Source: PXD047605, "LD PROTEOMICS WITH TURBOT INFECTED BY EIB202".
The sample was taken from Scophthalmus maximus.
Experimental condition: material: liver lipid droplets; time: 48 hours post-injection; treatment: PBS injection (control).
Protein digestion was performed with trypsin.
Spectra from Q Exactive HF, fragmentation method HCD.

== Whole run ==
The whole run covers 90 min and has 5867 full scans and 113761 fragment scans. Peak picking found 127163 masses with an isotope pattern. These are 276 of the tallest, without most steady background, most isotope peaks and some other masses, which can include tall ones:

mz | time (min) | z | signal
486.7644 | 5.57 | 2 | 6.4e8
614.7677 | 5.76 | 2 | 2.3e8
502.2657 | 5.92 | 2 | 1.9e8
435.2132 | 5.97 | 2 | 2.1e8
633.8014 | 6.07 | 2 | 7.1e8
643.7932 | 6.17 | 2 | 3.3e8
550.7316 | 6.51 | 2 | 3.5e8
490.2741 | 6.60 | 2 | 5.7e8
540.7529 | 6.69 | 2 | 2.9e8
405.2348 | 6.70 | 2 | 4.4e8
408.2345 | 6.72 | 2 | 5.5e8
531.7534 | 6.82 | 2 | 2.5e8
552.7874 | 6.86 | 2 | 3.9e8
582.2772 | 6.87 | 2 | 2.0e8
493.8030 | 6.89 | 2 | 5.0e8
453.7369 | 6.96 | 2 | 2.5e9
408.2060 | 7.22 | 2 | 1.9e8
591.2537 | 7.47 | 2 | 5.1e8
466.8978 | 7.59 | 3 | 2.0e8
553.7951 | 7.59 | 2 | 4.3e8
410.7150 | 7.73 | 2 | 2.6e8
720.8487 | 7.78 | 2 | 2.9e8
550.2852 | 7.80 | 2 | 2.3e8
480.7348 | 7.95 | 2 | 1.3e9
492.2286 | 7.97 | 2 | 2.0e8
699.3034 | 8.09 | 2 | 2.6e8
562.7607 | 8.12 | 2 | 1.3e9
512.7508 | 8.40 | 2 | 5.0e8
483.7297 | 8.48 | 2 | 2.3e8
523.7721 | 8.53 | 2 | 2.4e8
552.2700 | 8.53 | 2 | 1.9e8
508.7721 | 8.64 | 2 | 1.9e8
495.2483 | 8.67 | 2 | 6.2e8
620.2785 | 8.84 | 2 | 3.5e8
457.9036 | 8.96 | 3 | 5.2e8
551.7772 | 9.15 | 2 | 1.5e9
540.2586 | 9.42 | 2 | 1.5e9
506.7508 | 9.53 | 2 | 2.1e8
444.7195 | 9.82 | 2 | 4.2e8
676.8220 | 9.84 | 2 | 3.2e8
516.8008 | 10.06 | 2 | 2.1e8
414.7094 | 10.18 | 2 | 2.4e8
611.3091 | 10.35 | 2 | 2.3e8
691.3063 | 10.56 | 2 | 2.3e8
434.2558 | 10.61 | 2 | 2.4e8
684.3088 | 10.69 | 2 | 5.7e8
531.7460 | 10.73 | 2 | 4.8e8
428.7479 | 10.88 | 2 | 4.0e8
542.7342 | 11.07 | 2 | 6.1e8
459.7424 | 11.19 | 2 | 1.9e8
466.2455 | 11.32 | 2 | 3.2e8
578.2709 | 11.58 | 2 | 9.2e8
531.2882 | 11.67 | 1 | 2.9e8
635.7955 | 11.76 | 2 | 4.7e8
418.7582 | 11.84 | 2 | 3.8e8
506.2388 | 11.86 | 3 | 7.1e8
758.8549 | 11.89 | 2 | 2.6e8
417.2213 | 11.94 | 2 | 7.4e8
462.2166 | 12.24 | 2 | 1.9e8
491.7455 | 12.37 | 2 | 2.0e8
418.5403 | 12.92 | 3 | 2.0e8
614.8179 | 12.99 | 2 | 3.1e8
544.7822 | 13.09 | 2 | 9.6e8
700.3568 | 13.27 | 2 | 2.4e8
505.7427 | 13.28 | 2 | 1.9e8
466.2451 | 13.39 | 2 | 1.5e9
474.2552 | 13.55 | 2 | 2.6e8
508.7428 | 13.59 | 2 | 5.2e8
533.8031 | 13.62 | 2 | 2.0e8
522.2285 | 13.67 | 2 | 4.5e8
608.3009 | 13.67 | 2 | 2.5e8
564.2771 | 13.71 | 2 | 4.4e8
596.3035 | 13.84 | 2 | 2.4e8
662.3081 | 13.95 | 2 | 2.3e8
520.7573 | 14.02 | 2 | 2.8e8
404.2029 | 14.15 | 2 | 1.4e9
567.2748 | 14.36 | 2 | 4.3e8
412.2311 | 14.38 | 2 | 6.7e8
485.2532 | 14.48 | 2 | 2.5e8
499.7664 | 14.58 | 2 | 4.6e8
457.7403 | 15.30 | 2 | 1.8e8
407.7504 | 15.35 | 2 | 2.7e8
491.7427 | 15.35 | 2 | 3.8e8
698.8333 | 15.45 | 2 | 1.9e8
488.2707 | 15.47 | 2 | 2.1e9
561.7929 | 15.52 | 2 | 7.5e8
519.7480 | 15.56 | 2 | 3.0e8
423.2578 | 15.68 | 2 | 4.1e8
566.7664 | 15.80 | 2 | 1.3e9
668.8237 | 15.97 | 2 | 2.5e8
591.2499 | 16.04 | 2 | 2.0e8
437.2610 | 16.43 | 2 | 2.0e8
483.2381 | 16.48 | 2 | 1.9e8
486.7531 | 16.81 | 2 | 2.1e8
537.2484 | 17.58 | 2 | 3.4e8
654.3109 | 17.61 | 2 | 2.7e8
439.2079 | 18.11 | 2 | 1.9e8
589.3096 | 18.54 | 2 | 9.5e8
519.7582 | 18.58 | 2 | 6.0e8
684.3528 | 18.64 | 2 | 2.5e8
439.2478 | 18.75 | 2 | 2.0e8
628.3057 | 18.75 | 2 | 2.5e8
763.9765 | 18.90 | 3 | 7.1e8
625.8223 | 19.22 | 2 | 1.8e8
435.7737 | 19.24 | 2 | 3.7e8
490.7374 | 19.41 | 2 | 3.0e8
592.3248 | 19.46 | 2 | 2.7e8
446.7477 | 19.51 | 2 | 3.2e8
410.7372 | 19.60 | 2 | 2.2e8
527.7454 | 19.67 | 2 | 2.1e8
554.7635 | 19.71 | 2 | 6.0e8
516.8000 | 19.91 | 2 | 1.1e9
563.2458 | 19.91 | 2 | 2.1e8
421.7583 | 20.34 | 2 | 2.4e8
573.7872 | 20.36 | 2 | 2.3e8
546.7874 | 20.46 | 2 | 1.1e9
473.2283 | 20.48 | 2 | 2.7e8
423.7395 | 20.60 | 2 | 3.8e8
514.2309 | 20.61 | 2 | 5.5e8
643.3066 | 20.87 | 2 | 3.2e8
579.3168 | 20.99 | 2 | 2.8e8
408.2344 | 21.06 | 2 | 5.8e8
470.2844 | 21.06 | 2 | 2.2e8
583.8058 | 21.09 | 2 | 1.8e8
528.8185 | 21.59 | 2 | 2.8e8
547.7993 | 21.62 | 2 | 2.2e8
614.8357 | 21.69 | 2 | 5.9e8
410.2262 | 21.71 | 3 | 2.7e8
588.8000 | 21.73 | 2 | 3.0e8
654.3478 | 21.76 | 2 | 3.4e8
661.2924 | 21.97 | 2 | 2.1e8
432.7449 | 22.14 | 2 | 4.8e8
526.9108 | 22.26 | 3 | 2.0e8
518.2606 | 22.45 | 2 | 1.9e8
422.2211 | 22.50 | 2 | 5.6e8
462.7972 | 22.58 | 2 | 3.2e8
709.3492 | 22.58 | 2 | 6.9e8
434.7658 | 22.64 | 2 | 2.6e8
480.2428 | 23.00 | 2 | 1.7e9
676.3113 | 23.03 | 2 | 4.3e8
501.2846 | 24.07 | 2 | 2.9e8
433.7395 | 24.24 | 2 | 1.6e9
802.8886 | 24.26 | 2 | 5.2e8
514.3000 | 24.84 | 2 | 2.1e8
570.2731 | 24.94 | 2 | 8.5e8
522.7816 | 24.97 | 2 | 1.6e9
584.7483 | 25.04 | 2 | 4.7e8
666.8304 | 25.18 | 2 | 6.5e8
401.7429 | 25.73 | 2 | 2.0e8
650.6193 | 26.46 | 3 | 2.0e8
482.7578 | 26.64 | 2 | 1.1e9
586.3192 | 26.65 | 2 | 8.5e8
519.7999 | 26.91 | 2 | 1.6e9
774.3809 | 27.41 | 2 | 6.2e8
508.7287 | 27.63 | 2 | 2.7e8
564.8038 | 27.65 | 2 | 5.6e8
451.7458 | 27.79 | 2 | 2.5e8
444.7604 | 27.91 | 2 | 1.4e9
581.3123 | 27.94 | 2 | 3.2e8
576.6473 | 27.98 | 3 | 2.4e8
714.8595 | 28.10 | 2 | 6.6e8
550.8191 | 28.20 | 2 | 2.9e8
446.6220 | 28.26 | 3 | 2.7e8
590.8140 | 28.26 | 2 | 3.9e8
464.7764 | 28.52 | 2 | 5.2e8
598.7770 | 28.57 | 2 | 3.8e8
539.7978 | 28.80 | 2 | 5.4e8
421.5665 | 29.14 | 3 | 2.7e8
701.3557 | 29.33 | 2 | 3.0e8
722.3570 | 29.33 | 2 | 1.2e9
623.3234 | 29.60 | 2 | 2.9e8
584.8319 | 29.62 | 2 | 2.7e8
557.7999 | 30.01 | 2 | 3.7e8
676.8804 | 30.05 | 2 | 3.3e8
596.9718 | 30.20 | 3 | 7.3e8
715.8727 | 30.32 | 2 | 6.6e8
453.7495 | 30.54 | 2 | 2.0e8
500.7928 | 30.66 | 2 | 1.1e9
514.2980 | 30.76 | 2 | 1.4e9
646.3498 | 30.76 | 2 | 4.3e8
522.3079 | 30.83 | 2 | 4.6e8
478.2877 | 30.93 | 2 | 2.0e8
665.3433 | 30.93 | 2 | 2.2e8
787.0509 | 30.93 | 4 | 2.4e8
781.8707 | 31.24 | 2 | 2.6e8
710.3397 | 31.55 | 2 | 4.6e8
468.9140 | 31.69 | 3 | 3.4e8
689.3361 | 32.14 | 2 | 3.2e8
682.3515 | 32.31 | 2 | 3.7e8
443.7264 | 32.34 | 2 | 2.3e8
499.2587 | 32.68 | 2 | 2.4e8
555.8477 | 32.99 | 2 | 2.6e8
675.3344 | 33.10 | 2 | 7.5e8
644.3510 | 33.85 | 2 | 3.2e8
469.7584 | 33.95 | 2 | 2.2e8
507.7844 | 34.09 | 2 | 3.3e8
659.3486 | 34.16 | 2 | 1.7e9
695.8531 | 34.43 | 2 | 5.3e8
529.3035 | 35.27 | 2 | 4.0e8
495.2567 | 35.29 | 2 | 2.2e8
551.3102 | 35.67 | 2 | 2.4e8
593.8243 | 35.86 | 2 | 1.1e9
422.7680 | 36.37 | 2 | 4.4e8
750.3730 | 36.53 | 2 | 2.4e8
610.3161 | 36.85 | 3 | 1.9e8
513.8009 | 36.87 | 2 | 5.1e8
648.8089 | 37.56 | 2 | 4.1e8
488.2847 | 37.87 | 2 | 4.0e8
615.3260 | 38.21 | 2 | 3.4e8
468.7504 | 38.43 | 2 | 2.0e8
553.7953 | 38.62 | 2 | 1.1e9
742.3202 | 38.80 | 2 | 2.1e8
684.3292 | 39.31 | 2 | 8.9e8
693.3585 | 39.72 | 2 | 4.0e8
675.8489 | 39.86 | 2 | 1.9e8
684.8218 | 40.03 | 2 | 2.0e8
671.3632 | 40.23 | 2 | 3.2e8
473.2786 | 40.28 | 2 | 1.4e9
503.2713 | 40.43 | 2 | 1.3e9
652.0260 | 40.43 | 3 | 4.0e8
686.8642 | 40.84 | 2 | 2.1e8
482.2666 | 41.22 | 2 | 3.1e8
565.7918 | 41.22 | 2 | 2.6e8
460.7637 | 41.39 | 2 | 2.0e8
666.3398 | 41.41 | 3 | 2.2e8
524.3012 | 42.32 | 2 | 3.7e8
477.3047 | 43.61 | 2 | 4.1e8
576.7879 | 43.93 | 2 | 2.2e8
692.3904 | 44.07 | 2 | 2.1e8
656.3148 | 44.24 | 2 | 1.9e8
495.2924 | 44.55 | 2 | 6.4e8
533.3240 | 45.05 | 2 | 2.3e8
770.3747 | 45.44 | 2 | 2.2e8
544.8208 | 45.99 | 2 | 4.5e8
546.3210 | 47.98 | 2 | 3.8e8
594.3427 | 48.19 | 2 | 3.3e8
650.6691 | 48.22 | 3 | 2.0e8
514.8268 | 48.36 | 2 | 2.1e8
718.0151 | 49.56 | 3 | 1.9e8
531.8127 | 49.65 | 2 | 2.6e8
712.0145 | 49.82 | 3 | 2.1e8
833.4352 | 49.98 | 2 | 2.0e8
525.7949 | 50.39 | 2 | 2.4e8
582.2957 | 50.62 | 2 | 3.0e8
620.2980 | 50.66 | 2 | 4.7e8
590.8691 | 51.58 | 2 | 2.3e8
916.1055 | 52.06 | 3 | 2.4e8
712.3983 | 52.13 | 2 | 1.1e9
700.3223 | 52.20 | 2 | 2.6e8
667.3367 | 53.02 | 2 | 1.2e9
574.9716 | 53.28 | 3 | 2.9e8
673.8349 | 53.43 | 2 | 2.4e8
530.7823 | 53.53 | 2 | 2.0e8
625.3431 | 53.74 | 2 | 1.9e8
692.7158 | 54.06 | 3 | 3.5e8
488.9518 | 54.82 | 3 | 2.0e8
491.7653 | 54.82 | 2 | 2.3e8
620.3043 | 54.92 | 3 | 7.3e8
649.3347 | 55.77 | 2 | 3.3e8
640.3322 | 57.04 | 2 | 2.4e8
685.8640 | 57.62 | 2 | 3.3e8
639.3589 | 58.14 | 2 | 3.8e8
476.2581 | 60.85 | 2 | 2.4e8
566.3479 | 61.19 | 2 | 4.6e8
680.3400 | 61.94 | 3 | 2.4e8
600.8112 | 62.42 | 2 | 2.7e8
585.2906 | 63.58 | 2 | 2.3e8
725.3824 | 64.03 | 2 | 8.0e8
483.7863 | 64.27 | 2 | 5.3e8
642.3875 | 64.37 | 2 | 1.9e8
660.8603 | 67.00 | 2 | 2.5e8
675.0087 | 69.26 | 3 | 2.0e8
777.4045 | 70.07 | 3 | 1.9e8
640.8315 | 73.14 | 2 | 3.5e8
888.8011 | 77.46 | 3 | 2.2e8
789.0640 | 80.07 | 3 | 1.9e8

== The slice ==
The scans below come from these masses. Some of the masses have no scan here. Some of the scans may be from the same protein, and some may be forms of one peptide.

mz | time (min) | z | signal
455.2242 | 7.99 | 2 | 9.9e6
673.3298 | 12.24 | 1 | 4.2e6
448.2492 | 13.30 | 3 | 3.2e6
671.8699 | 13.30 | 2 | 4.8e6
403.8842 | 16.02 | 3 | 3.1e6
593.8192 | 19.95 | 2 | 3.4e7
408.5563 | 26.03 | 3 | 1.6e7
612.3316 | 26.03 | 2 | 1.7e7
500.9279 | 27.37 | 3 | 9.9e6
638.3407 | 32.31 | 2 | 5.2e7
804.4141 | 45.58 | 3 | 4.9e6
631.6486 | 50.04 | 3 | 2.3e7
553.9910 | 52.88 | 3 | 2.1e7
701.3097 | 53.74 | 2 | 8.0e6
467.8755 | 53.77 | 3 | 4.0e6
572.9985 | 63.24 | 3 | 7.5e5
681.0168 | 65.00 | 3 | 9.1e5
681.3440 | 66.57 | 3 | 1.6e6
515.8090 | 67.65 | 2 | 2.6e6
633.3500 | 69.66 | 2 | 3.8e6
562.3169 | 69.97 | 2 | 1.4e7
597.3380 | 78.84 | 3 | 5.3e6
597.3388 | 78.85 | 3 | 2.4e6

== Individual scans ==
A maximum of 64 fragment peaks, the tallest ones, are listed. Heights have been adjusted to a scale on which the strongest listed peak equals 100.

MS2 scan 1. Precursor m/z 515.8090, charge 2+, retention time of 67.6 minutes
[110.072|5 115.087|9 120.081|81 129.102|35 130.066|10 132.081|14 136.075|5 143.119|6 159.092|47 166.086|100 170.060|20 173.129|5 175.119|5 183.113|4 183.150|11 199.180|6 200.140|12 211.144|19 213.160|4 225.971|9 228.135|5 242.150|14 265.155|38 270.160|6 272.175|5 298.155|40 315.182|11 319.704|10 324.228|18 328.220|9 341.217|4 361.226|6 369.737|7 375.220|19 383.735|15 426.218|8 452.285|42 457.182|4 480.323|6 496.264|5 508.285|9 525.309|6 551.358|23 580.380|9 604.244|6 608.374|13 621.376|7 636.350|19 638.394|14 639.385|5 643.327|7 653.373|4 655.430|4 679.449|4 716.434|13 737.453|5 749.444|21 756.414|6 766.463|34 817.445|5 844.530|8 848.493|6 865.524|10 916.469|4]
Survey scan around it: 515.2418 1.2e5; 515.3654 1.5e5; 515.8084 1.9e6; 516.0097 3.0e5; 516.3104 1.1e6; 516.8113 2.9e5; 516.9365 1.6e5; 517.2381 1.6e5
Call: WKPLLQVF [0.99]
Protein: Acid ceramidase N-terminal domain-containing protein (F2P81_013076, A0A6A4ST27)
Marked peaks: {"120.081": "Imm-F", "159.092": "Imm-W", "166.086": "y(1)", "183.150": "int(PL-CO)", "200.140": "int(QV-CO)", "211.144": "int(PL)", "228.135": "int(QV)", "242.150": "int(LQ)", "265.155": "y(2)", "298.155": "b(2)-NH3", "315.182": "b(2)", "319.704": "b(5)²⁺", "324.228": "int(PLL)", "341.217": "int(LQV)", "375.220": "b(6)-NH3²⁺", "383.735": "b(6)²⁺", "452.285": "int(PLLQ)", "551.358": "int(PLLQV)", "621.376": "b(5)-NH3", "716.434": "y(6)", "766.463": "b(6)", "844.530": "y(7)", "848.493": "b(7)-NH3", "865.524": "b(7)"}

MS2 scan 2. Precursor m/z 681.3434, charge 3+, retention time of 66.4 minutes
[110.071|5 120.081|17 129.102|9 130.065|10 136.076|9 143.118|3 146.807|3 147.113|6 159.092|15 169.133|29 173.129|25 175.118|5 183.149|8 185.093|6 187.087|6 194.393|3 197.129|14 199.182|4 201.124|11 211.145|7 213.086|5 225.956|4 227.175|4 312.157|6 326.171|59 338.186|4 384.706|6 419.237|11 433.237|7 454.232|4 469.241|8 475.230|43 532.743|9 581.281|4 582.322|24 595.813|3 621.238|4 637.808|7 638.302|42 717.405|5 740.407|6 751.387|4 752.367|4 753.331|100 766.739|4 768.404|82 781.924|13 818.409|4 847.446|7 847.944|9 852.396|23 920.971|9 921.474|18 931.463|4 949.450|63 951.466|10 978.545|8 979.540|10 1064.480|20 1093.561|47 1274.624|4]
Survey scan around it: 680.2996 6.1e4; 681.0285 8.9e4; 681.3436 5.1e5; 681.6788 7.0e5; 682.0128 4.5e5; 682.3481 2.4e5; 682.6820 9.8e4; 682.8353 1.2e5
Call: KGPADIWPLDPVN(deam)GGWYR [0.99]
Protein: a variant or close relative of Acid ceramidase N-terminal domain-containing protein (F2P81_013076, A0A6A4ST27)
Marked peaks: {"136.076": "Imm-Y", "159.092": "Imm-W", "169.133": "int(PV-CO)", "175.118": "y(1)", "183.149": "int(PL-CO)", "185.093": "int(DP-CO)", "197.129": "int(PV)", "211.145": "int(PL)", "213.086": "int(DP)", "312.157": "int(DPV)", "326.171": "int(PLD)", "338.186": "y(2)", "384.706": "b(7)²⁺", "433.237": "b(8)²⁺", "469.241": "b(5)", "475.230": "y(8)²⁺", "532.743": "y(9)²⁺", "581.281": "y(4)", "582.322": "b(6)", "595.813": "b(11)²⁺", "637.808": "y(11)²⁺", "638.302": "y(5)", "740.407": "a(7)", "751.387": "b(7)-NH3", "753.331": "y(6)", "768.404": "b(7)", "847.446": "b(8)-H2O", "852.396": "y(7)", "949.450": "y(8)", "978.545": "b(9)", "1064.480": "y(9)", "1093.561": "b(10)", "1274.624": "y(11)"}

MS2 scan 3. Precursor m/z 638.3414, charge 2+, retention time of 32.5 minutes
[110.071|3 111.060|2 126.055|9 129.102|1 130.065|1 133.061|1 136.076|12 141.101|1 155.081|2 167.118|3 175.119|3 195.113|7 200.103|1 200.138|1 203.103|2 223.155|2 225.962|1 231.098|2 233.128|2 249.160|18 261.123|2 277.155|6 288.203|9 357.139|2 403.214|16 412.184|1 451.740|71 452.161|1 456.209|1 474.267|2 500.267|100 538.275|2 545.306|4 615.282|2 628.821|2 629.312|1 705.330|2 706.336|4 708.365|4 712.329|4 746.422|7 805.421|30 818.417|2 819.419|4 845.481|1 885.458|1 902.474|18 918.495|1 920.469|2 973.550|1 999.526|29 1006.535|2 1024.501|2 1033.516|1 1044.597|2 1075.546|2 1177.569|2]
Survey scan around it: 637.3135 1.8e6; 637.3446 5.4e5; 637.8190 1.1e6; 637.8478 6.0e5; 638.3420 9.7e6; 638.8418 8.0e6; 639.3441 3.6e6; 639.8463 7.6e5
Call: YIPPPYAGEIR [0.99]
Protein: Acid ceramidase N-terminal domain-containing protein (F2P81_013076, A0A6A4ST27)
Marked peaks: {"136.076": "Imm-Y", "167.118": "int(PP-CO)", "175.119": "y(1)", "195.113": "int(PP)", "233.128": "int(PY-CO)", "249.160": "a(2)", "261.123": "int(PY)", "277.155": "b(2)", "288.203": "y(2)", "403.214": "y(7)²⁺", "451.740": "y(8)²⁺", "474.267": "y(4)", "500.267": "y(9)²⁺", "545.306": "y(5)", "615.282": "int(PPYAGE)", "708.365": "y(6)", "805.421": "y(7)", "902.474": "y(8)", "999.526": "y(9)"}

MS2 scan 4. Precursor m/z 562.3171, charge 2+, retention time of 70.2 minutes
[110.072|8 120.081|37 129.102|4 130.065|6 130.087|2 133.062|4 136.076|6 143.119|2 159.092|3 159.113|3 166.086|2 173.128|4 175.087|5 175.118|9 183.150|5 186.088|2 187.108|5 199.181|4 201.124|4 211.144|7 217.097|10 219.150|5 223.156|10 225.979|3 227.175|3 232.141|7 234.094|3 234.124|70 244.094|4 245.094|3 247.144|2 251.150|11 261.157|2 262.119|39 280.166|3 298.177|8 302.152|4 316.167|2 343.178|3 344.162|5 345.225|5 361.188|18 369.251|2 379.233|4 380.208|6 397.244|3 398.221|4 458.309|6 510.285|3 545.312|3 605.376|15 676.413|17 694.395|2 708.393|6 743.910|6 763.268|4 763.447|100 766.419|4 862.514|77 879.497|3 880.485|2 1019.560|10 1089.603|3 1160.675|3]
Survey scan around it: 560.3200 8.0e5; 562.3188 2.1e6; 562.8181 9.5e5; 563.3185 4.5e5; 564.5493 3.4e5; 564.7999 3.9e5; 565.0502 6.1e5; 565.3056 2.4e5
Call: NFVSAFLLGR [0.99]
Protein: Acid ceramidase N-terminal domain-containing protein (F2P81_013076, A0A6A4ST27)
Marked peaks: {"120.081": "Imm-F", "159.113": "int(VS-CO)", "175.118": "y(1)", "187.108": "int(VS)", "199.181": "int(LL-CO)", "219.150": "int(FV-CO)", "227.175": "int(LL)", "232.141": "y(2)", "234.124": "a(2)", "245.094": "b(2)-NH3", "247.144": "int(FV)", "262.119": "b(2)", "343.178": "b(3)-H2O", "344.162": "b(3)-NH3", "345.225": "y(3)", "361.188": "b(3)", "458.309": "y(4)", "605.376": "y(5)", "676.413": "y(6)", "763.447": "y(7)", "862.514": "y(8)"}

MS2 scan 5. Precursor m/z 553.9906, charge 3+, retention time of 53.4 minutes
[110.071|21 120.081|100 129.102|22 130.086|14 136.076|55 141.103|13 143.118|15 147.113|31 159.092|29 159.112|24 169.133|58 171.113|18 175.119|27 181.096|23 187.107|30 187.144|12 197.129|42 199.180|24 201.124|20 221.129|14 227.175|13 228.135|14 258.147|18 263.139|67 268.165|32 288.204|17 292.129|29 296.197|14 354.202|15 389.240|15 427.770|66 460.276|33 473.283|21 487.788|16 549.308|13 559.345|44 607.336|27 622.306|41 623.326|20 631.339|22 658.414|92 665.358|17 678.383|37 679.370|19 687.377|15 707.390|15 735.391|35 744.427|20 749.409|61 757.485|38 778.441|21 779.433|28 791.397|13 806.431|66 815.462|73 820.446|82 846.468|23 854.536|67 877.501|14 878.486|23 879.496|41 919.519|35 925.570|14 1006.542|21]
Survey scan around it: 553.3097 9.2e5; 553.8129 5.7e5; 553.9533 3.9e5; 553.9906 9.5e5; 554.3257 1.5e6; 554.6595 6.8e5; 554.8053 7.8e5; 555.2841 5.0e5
Call: WVHQALAPVVVALEK [0.99]
Protein: Acid ceramidase N-terminal domain-containing protein (F2P81_013076, A0A6A4ST27)
Marked peaks: {"110.071": "Imm-H", "129.102": "y(1)-H2O", "130.086": "y(1)-NH3", "147.113": "y(1)", "159.092": "Imm-W", "258.147": "y(2)-H2O", "268.165": "int(APV)", "296.197": "int(PVV)", "389.240": "y(3)", "427.770": "y(8)²⁺", "460.276": "y(4)", "559.345": "y(5)", "622.306": "b(5)", "658.414": "y(6)", "735.391": "b(6)", "757.485": "y(7)", "778.441": "a(7)", "806.431": "b(7)", "854.536": "y(8)", "925.570": "y(9)"}

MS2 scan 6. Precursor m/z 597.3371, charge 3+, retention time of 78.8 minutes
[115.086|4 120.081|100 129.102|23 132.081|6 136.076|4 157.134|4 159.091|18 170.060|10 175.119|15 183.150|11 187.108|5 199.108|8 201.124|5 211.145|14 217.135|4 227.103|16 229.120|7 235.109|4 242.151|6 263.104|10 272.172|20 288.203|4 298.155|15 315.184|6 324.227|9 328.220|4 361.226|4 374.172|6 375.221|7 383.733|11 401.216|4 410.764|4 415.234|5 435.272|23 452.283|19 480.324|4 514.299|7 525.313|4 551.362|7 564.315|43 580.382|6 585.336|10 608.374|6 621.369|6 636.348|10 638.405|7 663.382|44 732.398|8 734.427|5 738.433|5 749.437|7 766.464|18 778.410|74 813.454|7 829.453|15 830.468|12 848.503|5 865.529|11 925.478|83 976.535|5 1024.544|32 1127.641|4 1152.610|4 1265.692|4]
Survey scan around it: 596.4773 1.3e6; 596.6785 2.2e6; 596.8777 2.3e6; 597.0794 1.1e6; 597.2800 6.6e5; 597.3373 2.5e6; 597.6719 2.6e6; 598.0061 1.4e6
Relative to scan 1, this peptide measures about 759.39 Da heavier. Recurring here: that scan's b(2), b(6), b(6)²⁺ and b(7). Shifted by that mass: that scan's y(1) to 925.478 (y(7) here), y(2) to 1024.544 (y(8) here).
Call: WKPLLQVFDVEFLR [0.99]
Protein: Acid ceramidase N-terminal domain-containing protein (F2P81_013076, A0A6A4ST27)
Marked peaks: {"120.081": "Imm-F", "159.091": "Imm-W", "175.119": "y(1)", "183.150": "int(PL-CO)", "201.124": "int(VE-CO)", "211.145": "int(PL)", "229.120": "int(VE)", "235.109": "int(FD-CO)", "242.151": "int(LQ)", "263.104": "int(FD)", "288.203": "y(2)", "298.155": "b(2)-NH3", "315.184": "b(2)", "324.227": "int(PLL)", "375.221": "b(6)-NH3²⁺", "383.733": "b(6)²⁺", "435.272": "y(3)", "452.283": "int(PLLQ)", "525.313": "b(4)", "564.315": "y(4)", "621.369": "b(5)-NH3", "638.405": "b(5)", "663.382": "y(5)", "749.437": "b(6)-NH3", "766.464": "b(6)", "778.410": "y(6)", "848.503": "b(7)-NH3", "865.529": "b(7)", "925.478": "y(7)", "1024.544": "y(8)", "1152.610": "y(9)", "1265.692": "y(10)"}

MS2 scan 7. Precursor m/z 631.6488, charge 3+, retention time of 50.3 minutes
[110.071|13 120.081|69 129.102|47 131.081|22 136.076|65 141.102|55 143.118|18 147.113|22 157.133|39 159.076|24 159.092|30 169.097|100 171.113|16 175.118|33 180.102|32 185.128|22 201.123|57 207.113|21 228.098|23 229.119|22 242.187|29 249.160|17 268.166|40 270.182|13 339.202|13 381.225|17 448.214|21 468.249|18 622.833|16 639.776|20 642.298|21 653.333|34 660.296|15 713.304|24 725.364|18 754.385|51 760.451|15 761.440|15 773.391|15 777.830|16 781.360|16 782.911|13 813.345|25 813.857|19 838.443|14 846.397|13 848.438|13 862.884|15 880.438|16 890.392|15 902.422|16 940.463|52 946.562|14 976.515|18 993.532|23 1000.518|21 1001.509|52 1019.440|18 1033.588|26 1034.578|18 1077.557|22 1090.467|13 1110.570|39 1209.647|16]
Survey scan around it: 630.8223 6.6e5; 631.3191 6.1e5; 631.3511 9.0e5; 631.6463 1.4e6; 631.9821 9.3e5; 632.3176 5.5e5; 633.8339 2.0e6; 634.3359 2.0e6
Call: GTSFAGYVGLWTGQSPHK [0.99]
Protein: Acid ceramidase N-terminal domain-containing protein (F2P81_013076, A0A6A4ST27)
Marked peaks: {"110.071": "Imm-H", "120.081": "Imm-F", "129.102": "y(1)-H2O", "131.081": "a(2)", "136.076": "Imm-Y", "147.113": "y(1)", "159.076": "b(2)", "159.092": "Imm-W", "228.098": "b(3)-H2O", "270.182": "int(VGL)", "381.225": "y(3)", "653.333": "y(6)", "754.385": "y(7)", "940.463": "y(8)", "1110.570": "y(10)", "1209.647": "y(11)"}

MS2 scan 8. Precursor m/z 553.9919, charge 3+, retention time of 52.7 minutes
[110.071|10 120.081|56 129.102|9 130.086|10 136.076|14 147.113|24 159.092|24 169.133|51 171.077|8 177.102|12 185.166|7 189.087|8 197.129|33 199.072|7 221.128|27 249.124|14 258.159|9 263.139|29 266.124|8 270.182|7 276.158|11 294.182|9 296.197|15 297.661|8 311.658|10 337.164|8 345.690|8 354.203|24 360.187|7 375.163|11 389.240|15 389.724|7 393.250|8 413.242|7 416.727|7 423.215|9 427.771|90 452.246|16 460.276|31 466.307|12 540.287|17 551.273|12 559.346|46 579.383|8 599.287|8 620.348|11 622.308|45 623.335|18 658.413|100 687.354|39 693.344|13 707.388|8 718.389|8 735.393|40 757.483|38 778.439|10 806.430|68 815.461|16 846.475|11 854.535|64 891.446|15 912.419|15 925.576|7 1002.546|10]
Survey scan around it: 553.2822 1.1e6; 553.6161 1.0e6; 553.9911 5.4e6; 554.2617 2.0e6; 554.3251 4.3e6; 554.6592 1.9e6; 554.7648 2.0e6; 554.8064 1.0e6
The same precursor as scan 5. Shared peaks include scan 5's y(3), y(4), y(5), y(6), y(7), y(8), y(8)²⁺ and y(9).
Call: WVHQALAPVVVALEK [0.99]
Protein: Acid ceramidase N-terminal domain-containing protein (F2P81_013076, A0A6A4ST27)
Marked peaks: {"110.071": "Imm-H", "129.102": "y(1)-H2O", "130.086": "y(1)-NH3", "147.113": "y(1)", "159.092": "Imm-W", "169.133": "int(PV-CO)", "197.129": "int(PV)", "258.159": "a(2)", "266.124": "int(HQ)", "270.182": "int(VVA)", "276.158": "y(2)", "296.197": "int(PVV)", "311.658": "b(5)²⁺", "337.164": "int(HQA)", "389.240": "y(3)", "413.242": "int(VALE)", "423.215": "b(3)", "427.771": "y(8)²⁺", "452.246": "b(8)²⁺", "460.276": "y(4)", "551.273": "b(4)", "559.346": "y(5)", "579.383": "int(PVVVAL)", "622.308": "b(5)", "658.413": "y(6)", "735.393": "b(6)", "757.483": "y(7)", "778.439": "a(7)", "806.430": "b(7)", "854.535": "y(8)", "925.576": "y(9)", "1002.546": "b(9)"}
Probably co-isolated: ESGFFM(ox)VFK, charge 2, m/z 554.26; its peaks: y(2) 294.182, y(3) 393.250, y(4) 540.287, y(5) 687.354, y(7) 891.446

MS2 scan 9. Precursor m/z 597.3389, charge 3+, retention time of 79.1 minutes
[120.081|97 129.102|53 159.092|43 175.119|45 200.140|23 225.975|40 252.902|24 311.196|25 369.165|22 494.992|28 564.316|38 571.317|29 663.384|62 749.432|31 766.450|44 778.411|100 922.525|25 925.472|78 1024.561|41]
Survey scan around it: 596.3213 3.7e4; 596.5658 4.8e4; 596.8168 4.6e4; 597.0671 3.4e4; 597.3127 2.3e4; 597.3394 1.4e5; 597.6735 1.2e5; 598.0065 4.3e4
Same precursor as scan 6 and at about the same time. The peaks in common include that scan's b(6), y(1), y(4), y(5), y(6), y(7) and y(8).
Call: WKPLLQVFDVEFLR [0.90]
Protein: Acid ceramidase N-terminal domain-containing protein (F2P81_013076, A0A6A4ST27)
Marked peaks: {"120.081": "Imm-F", "159.092": "Imm-W", "175.119": "y(1)", "311.196": "b(5)-NH3²⁺", "564.316": "y(4)", "663.384": "y(5)", "749.432": "b(6)-NH3", "766.450": "b(6)", "778.411": "y(6)", "925.472": "y(7)", "1024.561": "y(8)"}

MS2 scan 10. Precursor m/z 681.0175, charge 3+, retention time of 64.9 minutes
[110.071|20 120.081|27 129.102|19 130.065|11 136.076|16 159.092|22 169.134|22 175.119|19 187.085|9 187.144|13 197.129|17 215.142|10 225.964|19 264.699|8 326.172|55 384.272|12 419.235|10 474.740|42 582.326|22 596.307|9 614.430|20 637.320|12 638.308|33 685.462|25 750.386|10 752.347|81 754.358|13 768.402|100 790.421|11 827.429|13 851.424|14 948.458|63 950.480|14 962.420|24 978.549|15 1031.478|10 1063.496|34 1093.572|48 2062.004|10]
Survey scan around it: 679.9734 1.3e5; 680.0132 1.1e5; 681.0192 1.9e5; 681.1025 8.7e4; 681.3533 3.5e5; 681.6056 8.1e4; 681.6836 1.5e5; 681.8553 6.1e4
Relative to scan 2, this peptide measures about 0.98 Da lighter. Recurring here: scan 2's b(6), b(7), b(9), b(10), y(1) and y(5). Shifted by that mass, divided by the ion's charge: that scan's y(6) to 752.347, y(7) to 851.424, y(8) to 948.458, y(8)²⁺ to 474.740, y(9) to 1063.496.
Call: KGPADIWPLDPVNGGWYR [0.90]
Protein: a variant or close relative of Acid ceramidase N-terminal domain-containing protein (F2P81_013076, A0A6A4ST27)
Marked peaks: {"136.076": "Imm-Y", "159.092": "Imm-W", "169.134": "int(PV-CO)", "175.119": "y(1)", "197.129": "int(PV)", "326.172": "int(PLD)", "474.740": "y(8)²⁺", "582.326": "b(6)", "637.320": "y(11)²⁺", "638.308": "y(5)", "750.386": "b(7)-H2O", "752.347": "y(6)", "768.402": "b(7)", "851.424": "y(7)", "948.458": "y(8)", "978.549": "b(9)", "1063.496": "y(9)", "1093.572": "b(10)"}

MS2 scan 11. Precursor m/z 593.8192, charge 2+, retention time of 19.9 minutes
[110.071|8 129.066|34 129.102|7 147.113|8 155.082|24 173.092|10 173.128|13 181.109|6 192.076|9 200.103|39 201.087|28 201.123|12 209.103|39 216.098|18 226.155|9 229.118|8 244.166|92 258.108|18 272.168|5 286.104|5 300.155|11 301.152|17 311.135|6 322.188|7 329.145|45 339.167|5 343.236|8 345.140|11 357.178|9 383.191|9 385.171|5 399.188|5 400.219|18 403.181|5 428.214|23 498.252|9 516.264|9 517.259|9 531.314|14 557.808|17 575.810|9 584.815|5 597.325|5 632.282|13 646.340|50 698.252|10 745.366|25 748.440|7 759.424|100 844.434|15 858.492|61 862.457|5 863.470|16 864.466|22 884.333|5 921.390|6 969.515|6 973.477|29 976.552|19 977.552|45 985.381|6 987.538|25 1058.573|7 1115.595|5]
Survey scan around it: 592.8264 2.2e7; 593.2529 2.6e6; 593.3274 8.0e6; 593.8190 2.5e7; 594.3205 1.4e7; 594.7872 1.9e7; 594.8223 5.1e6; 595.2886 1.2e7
Call: AGAEVIDSTVPK [0.99]
Protein: Acid ceramidase N-terminal domain-containing protein (F2P81_013076, A0A6A4ST27)
Marked peaks: {"129.066": "b(2)", "129.102": "y(1)-H2O", "147.113": "y(1)", "173.092": "int(AE-CO)", "173.128": "int(TV-CO)", "200.103": "b(3)", "201.087": "int(AE)", "201.123": "int(TV)", "226.155": "y(2)-H2O", "229.118": "int(EV)", "244.166": "y(2)", "258.108": "int(GAE)", "300.155": "int(AEV)", "301.152": "a(4)", "311.135": "b(4)-H2O", "329.145": "b(4)", "343.236": "y(3)", "357.178": "int(GAEV)", "400.219": "a(5)", "403.181": "int(DSTV)", "428.214": "b(5)", "531.314": "y(5)", "584.815": "p-H2O²⁺", "646.340": "y(6)", "759.424": "y(7)", "858.492": "y(8)", "987.538": "y(9)", "1058.573": "y(10)", "1115.595": "y(11)"}

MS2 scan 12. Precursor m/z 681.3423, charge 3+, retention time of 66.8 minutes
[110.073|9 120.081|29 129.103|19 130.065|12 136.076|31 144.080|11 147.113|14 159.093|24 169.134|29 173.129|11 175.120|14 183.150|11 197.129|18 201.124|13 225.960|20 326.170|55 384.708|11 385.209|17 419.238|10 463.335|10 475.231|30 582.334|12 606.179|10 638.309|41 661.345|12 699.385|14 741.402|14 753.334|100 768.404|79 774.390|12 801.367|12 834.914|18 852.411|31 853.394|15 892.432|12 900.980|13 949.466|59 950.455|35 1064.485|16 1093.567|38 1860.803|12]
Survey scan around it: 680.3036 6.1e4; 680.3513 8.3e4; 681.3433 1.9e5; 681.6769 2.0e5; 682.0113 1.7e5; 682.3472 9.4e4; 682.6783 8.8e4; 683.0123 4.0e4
The same precursor as scan 2 and at about the same time. Shared peaks include scan 2's b(10), y(1), y(5), y(6), y(7), y(8), y(8)²⁺ and y(9).
Call: KGPADIWPLDPVN(deam)GGWYR [0.90]
Protein: a variant or close relative of Acid ceramidase N-terminal domain-containing protein (F2P81_013076, A0A6A4ST27)
Marked peaks: {"136.076": "Imm-Y", "159.093": "Imm-W", "169.134": "int(PV-CO)", "175.120": "y(1)", "197.129": "int(PV)", "326.170": "int(PLD)", "384.708": "b(7)²⁺", "475.231": "y(8)²⁺", "582.334": "b(6)", "638.309": "y(5)", "753.334": "y(6)", "768.404": "b(7)", "852.411": "y(7)", "949.466": "y(8)", "1064.485": "y(9)", "1093.567": "b(10)"}

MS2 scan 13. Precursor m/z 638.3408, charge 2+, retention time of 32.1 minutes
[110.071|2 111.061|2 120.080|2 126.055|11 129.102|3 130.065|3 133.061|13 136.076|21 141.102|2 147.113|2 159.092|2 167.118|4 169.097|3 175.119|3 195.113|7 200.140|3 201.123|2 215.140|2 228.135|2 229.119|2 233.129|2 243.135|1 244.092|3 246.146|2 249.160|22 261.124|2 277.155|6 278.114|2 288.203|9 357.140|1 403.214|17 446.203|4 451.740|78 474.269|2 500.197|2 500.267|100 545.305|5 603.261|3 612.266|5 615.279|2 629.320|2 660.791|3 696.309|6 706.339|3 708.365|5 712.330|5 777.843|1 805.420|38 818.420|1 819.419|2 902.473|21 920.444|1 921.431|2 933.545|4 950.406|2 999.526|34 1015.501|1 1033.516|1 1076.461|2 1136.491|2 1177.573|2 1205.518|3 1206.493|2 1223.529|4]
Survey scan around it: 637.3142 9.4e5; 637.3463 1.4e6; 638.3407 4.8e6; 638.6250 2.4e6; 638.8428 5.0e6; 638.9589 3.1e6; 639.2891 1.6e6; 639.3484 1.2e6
Same precursor as scan 3 and at about the same time. Recurring here: scan 3's y(5), y(6), y(7), y(7)²⁺, y(8), y(8)²⁺, y(9) and y(9)²⁺.
Call: YIPPPYAGEIR [0.99]
Protein: Acid ceramidase N-terminal domain-containing protein (F2P81_013076, A0A6A4ST27)
Marked peaks: {"136.076": "Imm-Y", "167.118": "int(PP-CO)", "175.119": "y(1)", "195.113": "int(PP)", "215.140": "int(EI-CO)", "233.129": "int(PY-CO)", "243.135": "int(EI)", "249.160": "a(2)", "261.124": "int(PY)", "277.155": "b(2)", "288.203": "y(2)", "403.214": "y(7)²⁺", "451.740": "y(8)²⁺", "474.269": "y(4)", "500.267": "y(9)²⁺", "545.305": "y(5)", "615.279": "int(PPYAGE)", "708.365": "y(6)", "805.420": "y(7)", "902.473": "y(8)", "999.526": "y(9)"}

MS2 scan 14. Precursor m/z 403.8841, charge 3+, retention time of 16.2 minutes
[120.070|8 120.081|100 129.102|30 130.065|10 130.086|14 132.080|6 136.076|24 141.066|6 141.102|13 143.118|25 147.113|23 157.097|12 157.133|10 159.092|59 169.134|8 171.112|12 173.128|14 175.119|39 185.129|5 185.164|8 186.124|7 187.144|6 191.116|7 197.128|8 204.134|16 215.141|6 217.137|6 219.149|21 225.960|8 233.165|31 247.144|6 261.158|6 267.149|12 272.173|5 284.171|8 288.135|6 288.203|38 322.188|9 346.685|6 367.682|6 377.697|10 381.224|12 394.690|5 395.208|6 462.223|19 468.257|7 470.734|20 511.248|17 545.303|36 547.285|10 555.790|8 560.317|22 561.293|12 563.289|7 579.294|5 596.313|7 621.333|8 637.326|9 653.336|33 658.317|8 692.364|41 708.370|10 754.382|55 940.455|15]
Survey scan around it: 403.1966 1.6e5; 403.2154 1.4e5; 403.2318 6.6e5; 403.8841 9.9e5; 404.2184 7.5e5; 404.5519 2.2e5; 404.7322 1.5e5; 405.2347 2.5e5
Relative to scan 7, this peptide measures about 683.29 Da lighter. Recurring here: scan 7's y(1), y(3), y(6), y(7) and y(8).
Call: VGLWTGQSPHK [0.99]
Protein: Acid ceramidase N-terminal domain-containing protein (F2P81_013076, A0A6A4ST27)
Marked peaks: {"129.102": "a(2)", "130.086": "y(1)-NH3", "147.113": "y(1)", "157.097": "b(2)", "159.092": "Imm-W", "191.116": "y(3)²⁺", "284.171": "y(2)", "377.697": "y(7)²⁺", "381.224": "y(3)", "462.223": "y(8)-NH3²⁺", "468.257": "y(4)", "470.734": "y(8)²⁺", "555.790": "y(10)²⁺", "579.294": "y(5)-NH3", "596.313": "y(5)", "653.336": "y(6)", "754.382": "y(7)", "940.455": "y(8)"}

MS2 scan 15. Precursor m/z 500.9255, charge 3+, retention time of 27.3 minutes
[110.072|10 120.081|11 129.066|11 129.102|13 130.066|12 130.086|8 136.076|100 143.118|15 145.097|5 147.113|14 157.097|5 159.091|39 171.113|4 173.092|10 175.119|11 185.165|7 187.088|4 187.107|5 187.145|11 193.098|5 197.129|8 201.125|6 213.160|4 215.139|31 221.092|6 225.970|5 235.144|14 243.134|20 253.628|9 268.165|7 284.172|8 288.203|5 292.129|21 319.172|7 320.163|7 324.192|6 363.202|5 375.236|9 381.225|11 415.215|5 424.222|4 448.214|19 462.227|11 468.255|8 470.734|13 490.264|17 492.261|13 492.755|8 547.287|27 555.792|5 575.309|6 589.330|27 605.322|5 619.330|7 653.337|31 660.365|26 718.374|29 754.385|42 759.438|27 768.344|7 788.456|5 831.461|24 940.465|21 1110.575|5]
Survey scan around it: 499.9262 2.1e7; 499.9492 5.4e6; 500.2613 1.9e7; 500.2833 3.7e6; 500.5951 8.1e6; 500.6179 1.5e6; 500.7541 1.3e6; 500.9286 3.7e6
Relative to scan 14, this peptide measures about 291.12 Da heavier. Shared peaks include scan 14's y(2), y(3), y(4), y(6), y(7), y(8), y(8)²⁺ and y(10)²⁺.
Call: AGYVGLWTGQSPHK [0.99]
Protein: Acid ceramidase N-terminal domain-containing protein (F2P81_013076, A0A6A4ST27)
Marked peaks: {"110.072": "Imm-H", "129.066": "b(2)", "129.102": "y(1)-H2O", "130.086": "y(1)-NH3", "136.076": "Imm-Y", "143.118": "int(GL-CO)", "147.113": "y(1)", "157.097": "int(VG)", "159.091": "Imm-W", "171.113": "int(GL)", "193.098": "int(GY-CO)", "221.092": "int(GY)", "284.172": "y(2)", "292.129": "b(3)", "320.163": "int(GYV)", "381.225": "y(3)", "462.227": "y(8)-NH3²⁺", "468.255": "y(4)", "470.734": "y(8)²⁺", "555.792": "y(10)²⁺", "605.322": "y(11)²⁺", "653.337": "y(6)", "754.385": "y(7)", "940.465": "y(8)", "1110.575": "y(10)"}

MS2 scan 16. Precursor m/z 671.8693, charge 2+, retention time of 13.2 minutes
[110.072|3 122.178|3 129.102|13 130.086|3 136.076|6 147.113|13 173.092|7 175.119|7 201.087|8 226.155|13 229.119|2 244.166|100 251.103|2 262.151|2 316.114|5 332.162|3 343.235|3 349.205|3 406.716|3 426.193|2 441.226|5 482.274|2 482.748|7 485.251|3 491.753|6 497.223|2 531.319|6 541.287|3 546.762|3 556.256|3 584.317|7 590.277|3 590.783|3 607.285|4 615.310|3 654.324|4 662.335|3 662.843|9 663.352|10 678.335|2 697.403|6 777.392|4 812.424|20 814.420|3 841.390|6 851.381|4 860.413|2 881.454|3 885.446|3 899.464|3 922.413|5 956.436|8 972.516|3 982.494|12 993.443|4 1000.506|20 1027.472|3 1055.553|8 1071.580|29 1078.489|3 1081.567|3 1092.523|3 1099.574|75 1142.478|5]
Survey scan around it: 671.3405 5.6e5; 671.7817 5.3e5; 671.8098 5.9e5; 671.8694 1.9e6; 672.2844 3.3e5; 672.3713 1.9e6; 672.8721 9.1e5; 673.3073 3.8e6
Compared with scan 11, the neutral mass is about 156.10 Da heavier. Recurring here: that scan's y(1), y(2), y(3) and y(5). Moved by the same mass: that scan's b(4) to 485.251 (b(5) here), b(5) to 584.317 (b(6) here).
Call: RAGAEVIDSTVPK [0.99]
Protein: Acid ceramidase N-terminal domain-containing protein (F2P81_013076, A0A6A4ST27)
Marked peaks: {"129.102": "y(1)-H2O", "130.086": "y(1)-NH3", "147.113": "y(1)", "173.092": "int(AE-CO)", "201.087": "int(AE)", "226.155": "y(2)-H2O", "229.119": "int(EV)", "244.166": "y(2)", "343.235": "y(3)", "349.205": "b(7)²⁺", "406.716": "b(8)²⁺", "441.226": "b(9)-H2O²⁺", "485.251": "b(5)", "491.753": "b(10)-H2O²⁺", "531.319": "y(5)", "541.287": "b(11)-H2O²⁺", "584.317": "b(6)", "663.352": "p-NH3²⁺", "697.403": "b(7)", "812.424": "b(8)", "881.454": "b(9)-H2O", "899.464": "b(9)", "972.516": "a(10)", "982.494": "b(10)-H2O", "1000.506": "b(10)", "1071.580": "a(11)", "1081.567": "b(11)-H2O", "1099.574": "b(11)"}

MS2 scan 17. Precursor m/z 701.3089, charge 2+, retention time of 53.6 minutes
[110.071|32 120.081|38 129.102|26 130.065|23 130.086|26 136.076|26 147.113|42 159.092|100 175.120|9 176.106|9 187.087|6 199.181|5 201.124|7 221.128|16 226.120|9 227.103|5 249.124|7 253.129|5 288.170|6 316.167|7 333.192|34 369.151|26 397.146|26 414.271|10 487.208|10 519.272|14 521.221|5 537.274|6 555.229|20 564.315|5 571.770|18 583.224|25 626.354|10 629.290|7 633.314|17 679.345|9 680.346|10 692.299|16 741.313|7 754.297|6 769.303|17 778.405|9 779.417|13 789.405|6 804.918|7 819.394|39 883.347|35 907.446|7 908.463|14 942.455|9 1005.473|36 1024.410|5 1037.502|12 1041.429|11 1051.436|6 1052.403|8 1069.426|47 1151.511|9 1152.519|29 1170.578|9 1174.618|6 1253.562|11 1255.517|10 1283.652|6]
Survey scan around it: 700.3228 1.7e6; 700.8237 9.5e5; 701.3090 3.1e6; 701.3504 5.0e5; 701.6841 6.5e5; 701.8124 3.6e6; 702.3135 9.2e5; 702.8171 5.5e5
Call: GSDHWWNWWK [0.99]
Protein: Acid ceramidase N-terminal domain-containing protein (F2P81_013076, A0A6A4ST27)
Marked peaks: {"110.071": "Imm-H", "129.102": "y(1)-H2O", "130.086": "y(1)-NH3", "147.113": "y(1)", "159.092": "Imm-W", "316.167": "y(2)-NH3", "333.192": "y(2)", "369.151": "a(4)", "397.146": "b(4)", "487.208": "int(WWN)", "519.272": "y(3)", "555.229": "a(5)", "571.770": "y(7)²⁺", "583.224": "b(5)", "633.314": "y(4)", "692.299": "p-H2O²⁺", "741.313": "a(6)", "769.303": "b(6)", "819.394": "y(5)", "883.347": "b(7)", "1005.473": "y(6)", "1041.429": "a(8)", "1052.403": "b(8)-NH3", "1069.426": "b(8)", "1255.517": "b(9)"}
Probably co-isolated: FTDEEVDELFR, charge 2, m/z 700.32; its peaks: y(1) 175.120, b(2) 249.124, y(4) 564.315, y(5) 679.345, y(6) 778.405, y(7) 907.446

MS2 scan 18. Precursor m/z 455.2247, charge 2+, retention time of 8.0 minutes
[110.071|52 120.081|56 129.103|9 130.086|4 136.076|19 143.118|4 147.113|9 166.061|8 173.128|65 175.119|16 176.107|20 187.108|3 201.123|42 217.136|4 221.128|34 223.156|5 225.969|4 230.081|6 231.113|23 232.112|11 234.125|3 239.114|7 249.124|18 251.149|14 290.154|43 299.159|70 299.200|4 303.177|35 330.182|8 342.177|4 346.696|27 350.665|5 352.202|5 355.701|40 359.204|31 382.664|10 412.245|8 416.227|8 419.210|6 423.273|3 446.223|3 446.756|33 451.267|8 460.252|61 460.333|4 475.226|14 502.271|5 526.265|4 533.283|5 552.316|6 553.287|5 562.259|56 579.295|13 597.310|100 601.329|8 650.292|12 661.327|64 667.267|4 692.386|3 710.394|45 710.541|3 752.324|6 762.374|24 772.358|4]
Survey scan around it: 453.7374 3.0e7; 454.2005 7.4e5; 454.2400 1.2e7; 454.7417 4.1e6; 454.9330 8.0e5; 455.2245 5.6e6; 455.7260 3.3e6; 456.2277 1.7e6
Call: FTVSGDQR [0.99]
Protein: Acid ceramidase N-terminal domain-containing protein (F2P81_013076, A0A6A4ST27)
Marked peaks: {"120.081": "Imm-F", "175.119": "y(1)", "221.128": "a(2)", "231.113": "b(2)-H2O", "249.124": "b(2)", "303.177": "y(2)", "330.182": "b(3)-H2O", "446.223": "p-H2O²⁺", "475.226": "y(4)", "562.259": "y(5)", "661.327": "y(6)", "762.374": "y(7)"}

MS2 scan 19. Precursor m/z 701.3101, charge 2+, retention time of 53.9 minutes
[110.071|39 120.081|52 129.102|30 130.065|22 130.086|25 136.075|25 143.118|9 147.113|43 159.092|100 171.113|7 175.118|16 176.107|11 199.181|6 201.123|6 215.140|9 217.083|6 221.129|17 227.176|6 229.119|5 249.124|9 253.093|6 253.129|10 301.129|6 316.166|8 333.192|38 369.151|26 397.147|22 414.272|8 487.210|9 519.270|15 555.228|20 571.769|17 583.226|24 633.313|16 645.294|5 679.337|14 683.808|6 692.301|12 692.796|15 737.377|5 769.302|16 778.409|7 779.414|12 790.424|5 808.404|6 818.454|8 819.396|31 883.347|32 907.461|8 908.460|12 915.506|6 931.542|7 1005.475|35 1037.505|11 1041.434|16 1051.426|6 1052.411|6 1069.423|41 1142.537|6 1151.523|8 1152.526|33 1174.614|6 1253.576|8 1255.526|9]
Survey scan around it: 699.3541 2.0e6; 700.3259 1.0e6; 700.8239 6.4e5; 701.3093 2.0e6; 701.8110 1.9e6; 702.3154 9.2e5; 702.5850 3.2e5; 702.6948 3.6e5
The same precursor as scan 17 and at about the same time. Shared peaks include scan 17's b(8), y(1), y(2), y(3), y(4), y(5), y(6) and y(7)²⁺.
Call: GSDHWWNWWK [0.99]
Protein: Acid ceramidase N-terminal domain-containing protein (F2P81_013076, A0A6A4ST27)
Marked peaks: {"110.071": "Imm-H", "129.102": "y(1)-H2O", "130.086": "y(1)-NH3", "147.113": "y(1)", "159.092": "Imm-W", "253.093": "int(DH)", "301.129": "int(WN)", "316.166": "y(2)-NH3", "333.192": "y(2)", "369.151": "a(4)", "397.147": "b(4)", "487.210": "int(WWN)", "519.270": "y(3)", "555.228": "a(5)", "571.769": "y(7)²⁺", "583.226": "b(5)", "633.313": "y(4)", "692.301": "p-H2O²⁺", "692.796": "p-NH3²⁺", "769.302": "b(6)", "819.396": "y(5)", "883.347": "b(7)", "1005.475": "y(6)", "1041.434": "a(8)", "1051.426": "b(8)-H2O", "1052.411": "b(8)-NH3", "1069.423": "b(8)", "1142.537": "y(7)"}

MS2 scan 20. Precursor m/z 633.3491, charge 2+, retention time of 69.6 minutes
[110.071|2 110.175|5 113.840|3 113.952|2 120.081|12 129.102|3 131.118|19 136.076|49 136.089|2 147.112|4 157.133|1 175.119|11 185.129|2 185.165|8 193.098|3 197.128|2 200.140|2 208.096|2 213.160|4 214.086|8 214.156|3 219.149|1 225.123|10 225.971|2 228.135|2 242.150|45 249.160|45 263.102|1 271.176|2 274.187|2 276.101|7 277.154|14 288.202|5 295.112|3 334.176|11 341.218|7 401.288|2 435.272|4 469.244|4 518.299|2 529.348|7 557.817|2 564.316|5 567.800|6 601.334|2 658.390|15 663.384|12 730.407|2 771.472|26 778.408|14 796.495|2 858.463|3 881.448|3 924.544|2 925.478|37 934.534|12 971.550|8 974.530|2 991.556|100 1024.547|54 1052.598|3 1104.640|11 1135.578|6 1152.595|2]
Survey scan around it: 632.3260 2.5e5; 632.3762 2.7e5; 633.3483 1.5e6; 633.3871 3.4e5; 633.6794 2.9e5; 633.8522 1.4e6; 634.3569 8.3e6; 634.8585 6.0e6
Compared with scan 6, this peptide measures about 524.31 Da lighter. Shared peaks include that scan's y(2), y(3), y(4), y(5), y(6), y(7), y(8) and y(9). Moved by the same mass: that scan's b(7) to 341.218 (b(3) here).
Call: LQVFDVEFLR [0.99]
Protein: Acid ceramidase N-terminal domain-containing protein (F2P81_013076, A0A6A4ST27)
Marked peaks: {"120.081": "Imm-F", "175.119": "y(1)", "214.156": "a(2)", "225.123": "b(2)-NH3", "242.150": "b(2)", "271.176": "y(2)-NH3", "288.202": "y(2)", "341.218": "b(3)", "435.272": "y(3)", "564.316": "y(4)", "567.800": "y(9)-H2O²⁺", "663.384": "y(5)", "778.408": "y(6)", "925.478": "y(7)", "1024.547": "y(8)", "1135.578": "y(9)-NH3", "1152.595": "y(9)"}

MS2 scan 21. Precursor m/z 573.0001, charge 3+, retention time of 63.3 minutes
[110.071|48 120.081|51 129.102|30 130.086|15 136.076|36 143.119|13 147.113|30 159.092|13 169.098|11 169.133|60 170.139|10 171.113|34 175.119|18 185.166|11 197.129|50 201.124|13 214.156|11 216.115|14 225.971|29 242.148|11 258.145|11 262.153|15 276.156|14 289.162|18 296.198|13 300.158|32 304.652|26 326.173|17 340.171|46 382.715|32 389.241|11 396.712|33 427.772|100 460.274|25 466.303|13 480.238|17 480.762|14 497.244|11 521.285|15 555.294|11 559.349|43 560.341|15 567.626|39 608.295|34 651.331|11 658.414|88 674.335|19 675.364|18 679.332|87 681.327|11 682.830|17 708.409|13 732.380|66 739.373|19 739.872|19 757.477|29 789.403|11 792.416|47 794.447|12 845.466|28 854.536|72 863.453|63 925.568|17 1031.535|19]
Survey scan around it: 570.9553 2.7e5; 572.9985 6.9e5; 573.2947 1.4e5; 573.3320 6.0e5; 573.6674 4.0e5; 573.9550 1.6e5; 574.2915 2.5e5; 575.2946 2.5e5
Compared with scan 8, this peptide measures about 57.02 Da heavier. Recurring here: scan 8's y(3), y(4), y(5), y(6), y(7), y(8), y(8)²⁺ and y(9). Moved by the same mass, divided by the ion's charge: scan 8's b(3) to 480.238, b(4) to 608.295, b(5) to 679.332, b(5)²⁺ to 340.171, b(6) to 792.416.
Call: (cam)-WVHQALAPVVVALEK [0.50]; alternatively WVH(cam)QALAPVVVALEK [0.20]
Protein: Acid ceramidase N-terminal domain-containing protein (F2P81_013076, A0A6A4ST27), if the peptide is right
Marked peaks, taking the likeliest candidate: {"110.071": "Imm-H", "129.102": "y(1)-H2O", "130.086": "y(1)-NH3", "143.119": "int(VA-CO)", "147.113": "y(1)", "159.092": "Imm-W", "169.098": "int(AP)", "169.133": "int(PV-CO)", "171.113": "int(VA)", "197.129": "int(PV)", "216.115": "a(1)", "258.145": "y(2)-H2O", "276.156": "y(2)", "296.198": "int(PVV)", "304.652": "b(4)²⁺", "340.171": "b(5)²⁺", "389.241": "y(3)", "396.712": "b(6)²⁺", "427.772": "y(8)²⁺", "460.274": "y(4)", "466.303": "int(PVVVA)", "480.238": "b(3)", "480.762": "b(8)²⁺", "521.285": "b(9)-H2O²⁺", "559.349": "y(5)", "608.295": "b(4)", "658.414": "y(6)", "679.332": "b(5)", "757.477": "y(7)", "792.416": "b(6)", "854.536": "y(8)", "863.453": "b(7)", "925.568": "y(9)"}

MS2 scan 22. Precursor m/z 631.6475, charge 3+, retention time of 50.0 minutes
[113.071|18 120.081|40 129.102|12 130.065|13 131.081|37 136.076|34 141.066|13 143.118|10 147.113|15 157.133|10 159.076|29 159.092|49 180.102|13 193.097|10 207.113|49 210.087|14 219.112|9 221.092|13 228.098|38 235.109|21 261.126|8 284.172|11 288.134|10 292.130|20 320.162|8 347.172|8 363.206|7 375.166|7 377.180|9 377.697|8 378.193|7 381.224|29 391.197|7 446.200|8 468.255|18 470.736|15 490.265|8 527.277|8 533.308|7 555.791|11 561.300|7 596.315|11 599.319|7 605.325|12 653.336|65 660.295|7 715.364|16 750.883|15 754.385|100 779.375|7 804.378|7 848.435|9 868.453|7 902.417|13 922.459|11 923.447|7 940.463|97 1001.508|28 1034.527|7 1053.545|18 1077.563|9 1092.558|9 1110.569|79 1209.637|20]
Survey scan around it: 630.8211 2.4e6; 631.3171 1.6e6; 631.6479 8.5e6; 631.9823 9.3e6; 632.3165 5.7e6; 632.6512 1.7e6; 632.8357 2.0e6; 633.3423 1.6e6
The same precursor as scan 7 and at about the same time. The peaks in common include scan 7's b(2), y(1), y(3), y(6), y(7), y(8), y(10) and y(11).
Call: GTSFAGYVGLWTGQSPHK [0.99]
Protein: Acid ceramidase N-terminal domain-containing protein (F2P81_013076, A0A6A4ST27)
Marked peaks: {"120.081": "Imm-F", "129.102": "y(1)-H2O", "131.081": "a(2)", "136.076": "Imm-Y", "141.066": "b(2)-H2O", "147.113": "y(1)", "159.076": "b(2)", "159.092": "Imm-W", "193.097": "int(GY-CO)", "207.113": "int(SF-CO)", "219.112": "int(FA)", "221.092": "int(GY)", "228.098": "b(3)-H2O", "235.109": "int(SF)", "284.172": "y(2)", "288.134": "int(WT)", "292.130": "int(AGY)", "320.162": "int(GYV)", "375.166": "b(4)-H2O", "377.180": "int(GYVG)", "377.697": "y(7)²⁺", "381.224": "y(3)", "391.197": "int(AGYV)", "446.200": "b(5)-H2O", "468.255": "y(4)", "470.736": "y(8)²⁺", "527.277": "y(9)²⁺", "555.791": "y(10)²⁺", "596.315": "y(5)", "605.325": "y(11)²⁺", "653.336": "y(6)", "715.364": "y(13)²⁺", "750.883": "y(14)²⁺", "754.385": "y(7)", "922.459": "y(8)-H2O", "940.463": "y(8)", "1053.545": "y(9)", "1092.558": "y(10)-H2O", "1110.569": "y(10)", "1209.637": "y(11)"}

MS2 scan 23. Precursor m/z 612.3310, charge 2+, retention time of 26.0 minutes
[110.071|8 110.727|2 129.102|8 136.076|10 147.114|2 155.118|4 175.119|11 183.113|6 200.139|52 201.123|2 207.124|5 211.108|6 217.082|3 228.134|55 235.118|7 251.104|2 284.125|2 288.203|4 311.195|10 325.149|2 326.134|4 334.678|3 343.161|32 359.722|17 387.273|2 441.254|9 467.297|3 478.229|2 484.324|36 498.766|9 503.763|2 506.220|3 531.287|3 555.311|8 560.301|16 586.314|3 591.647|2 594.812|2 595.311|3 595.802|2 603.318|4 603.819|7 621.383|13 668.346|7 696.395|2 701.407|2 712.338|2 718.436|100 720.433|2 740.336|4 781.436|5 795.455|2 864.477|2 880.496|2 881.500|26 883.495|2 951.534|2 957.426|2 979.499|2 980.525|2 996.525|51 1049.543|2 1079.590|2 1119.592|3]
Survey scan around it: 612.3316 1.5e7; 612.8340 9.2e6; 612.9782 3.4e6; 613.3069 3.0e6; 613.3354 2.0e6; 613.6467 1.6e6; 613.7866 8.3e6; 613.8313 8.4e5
Call: NLDYPHPVLR [0.99]
Protein: Acid ceramidase N-terminal domain-containing protein (F2P81_013076, A0A6A4ST27)
Marked peaks: {"110.071": "Imm-H", "136.076": "Imm-Y", "175.119": "y(1)", "200.139": "a(2)", "207.124": "int(PH-CO)", "211.108": "b(2)-NH3", "228.134": "b(2)", "235.118": "int(PH)", "288.203": "y(2)", "311.195": "y(5)²⁺", "325.149": "b(3)-H2O", "326.134": "b(3)-NH3", "343.161": "b(3)", "359.722": "y(6)²⁺", "387.273": "y(3)", "441.254": "y(7)²⁺", "467.297": "y(4)-NH3", "478.229": "a(4)", "484.324": "y(4)", "498.766": "y(8)²⁺", "506.220": "b(4)", "555.311": "y(9)²⁺", "603.819": "p-NH3²⁺", "621.383": "y(5)", "701.407": "y(6)-NH3", "712.338": "a(6)", "718.436": "y(6)", "740.336": "b(6)", "864.477": "y(7)-NH3", "881.500": "y(7)", "979.499": "y(8)-NH3", "996.525": "y(8)", "1049.543": "b(9)"}
Probably co-isolated: HNM(ox)PYVQAVIHEVQR, charge 3, m/z 612.98; its peaks: y(4) 531.287, y(5) 668.346, y(6) 781.436, y(7) 880.496, y(8) 951.534, b(8) 957.426, y(9) 1079.590

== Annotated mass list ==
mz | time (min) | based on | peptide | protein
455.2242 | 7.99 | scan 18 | FTVSGDQR | Acid ceramidase N-terminal domain-containing protein (A0A6A4ST27)
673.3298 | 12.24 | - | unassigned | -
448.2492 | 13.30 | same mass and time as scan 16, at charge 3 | RAGAEVIDSTVPK | Acid ceramidase N-terminal domain-containing protein (A0A6A4ST27)
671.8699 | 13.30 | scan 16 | RAGAEVIDSTVPK | Acid ceramidase N-terminal domain-containing protein (A0A6A4ST27)
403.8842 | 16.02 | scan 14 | VGLWTGQSPHK | Acid ceramidase N-terminal domain-containing protein (A0A6A4ST27)
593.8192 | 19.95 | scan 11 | AGAEVIDSTVPK | Acid ceramidase N-terminal domain-containing protein (A0A6A4ST27)
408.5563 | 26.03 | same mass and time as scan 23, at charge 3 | NLDYPHPVLR | Acid ceramidase N-terminal domain-containing protein (A0A6A4ST27)
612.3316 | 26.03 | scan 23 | NLDYPHPVLR | Acid ceramidase N-terminal domain-containing protein (A0A6A4ST27)
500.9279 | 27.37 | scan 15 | AGYVGLWTGQSPHK | Acid ceramidase N-terminal domain-containing protein (A0A6A4ST27)
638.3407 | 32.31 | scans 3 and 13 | YIPPPYAGEIR | Acid ceramidase N-terminal domain-containing protein (A0A6A4ST27)
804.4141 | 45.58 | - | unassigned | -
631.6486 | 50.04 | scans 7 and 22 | GTSFAGYVGLWTGQSPHK | Acid ceramidase N-terminal domain-containing protein (A0A6A4ST27)
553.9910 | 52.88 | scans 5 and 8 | WVHQALAPVVVALEK | Acid ceramidase N-terminal domain-containing protein (A0A6A4ST27)
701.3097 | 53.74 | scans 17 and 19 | GSDHWWNWWK | Acid ceramidase N-terminal domain-containing protein (A0A6A4ST27)
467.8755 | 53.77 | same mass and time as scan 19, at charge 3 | GSDHWWNWWK | Acid ceramidase N-terminal domain-containing protein (A0A6A4ST27)
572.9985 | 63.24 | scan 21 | (cam)-WVHQALAPVVVALEK (uncertain) | Acid ceramidase N-terminal domain-containing protein (A0A6A4ST27), if the peptide is right
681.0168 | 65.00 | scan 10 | KGPADIWPLDPVNGGWYR | a variant or close relative of Acid ceramidase N-terminal domain-containing protein (A0A6A4ST27)
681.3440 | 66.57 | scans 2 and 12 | KGPADIWPLDPVN(deam)GGWYR | a variant or close relative of Acid ceramidase N-terminal domain-containing protein (A0A6A4ST27)
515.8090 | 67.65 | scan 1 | WKPLLQVF | Acid ceramidase N-terminal domain-containing protein (A0A6A4ST27)
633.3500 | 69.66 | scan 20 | LQVFDVEFLR | Acid ceramidase N-terminal domain-containing protein (A0A6A4ST27)
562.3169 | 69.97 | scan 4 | NFVSAFLLGR | Acid ceramidase N-terminal domain-containing protein (A0A6A4ST27)
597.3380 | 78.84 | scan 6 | WKPLLQVFDVEFLR | Acid ceramidase N-terminal domain-containing protein (A0A6A4ST27)
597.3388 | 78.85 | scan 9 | WKPLLQVFDVEFLR | Acid ceramidase N-terminal domain-containing protein (A0A6A4ST27)

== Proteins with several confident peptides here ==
- Scans 1, 2, 3, 4, 5, 6, 7, 8, 9, 10, 11, 12, 13, 14, 15, 16, 17, 18, 19, 20, 22 and 23: 15 peptides of Acid ceramidase N-terminal domain-containing protein (F2P81_013076, A0A6A4ST27) or of its close relatives. Scan 21 may belong here too.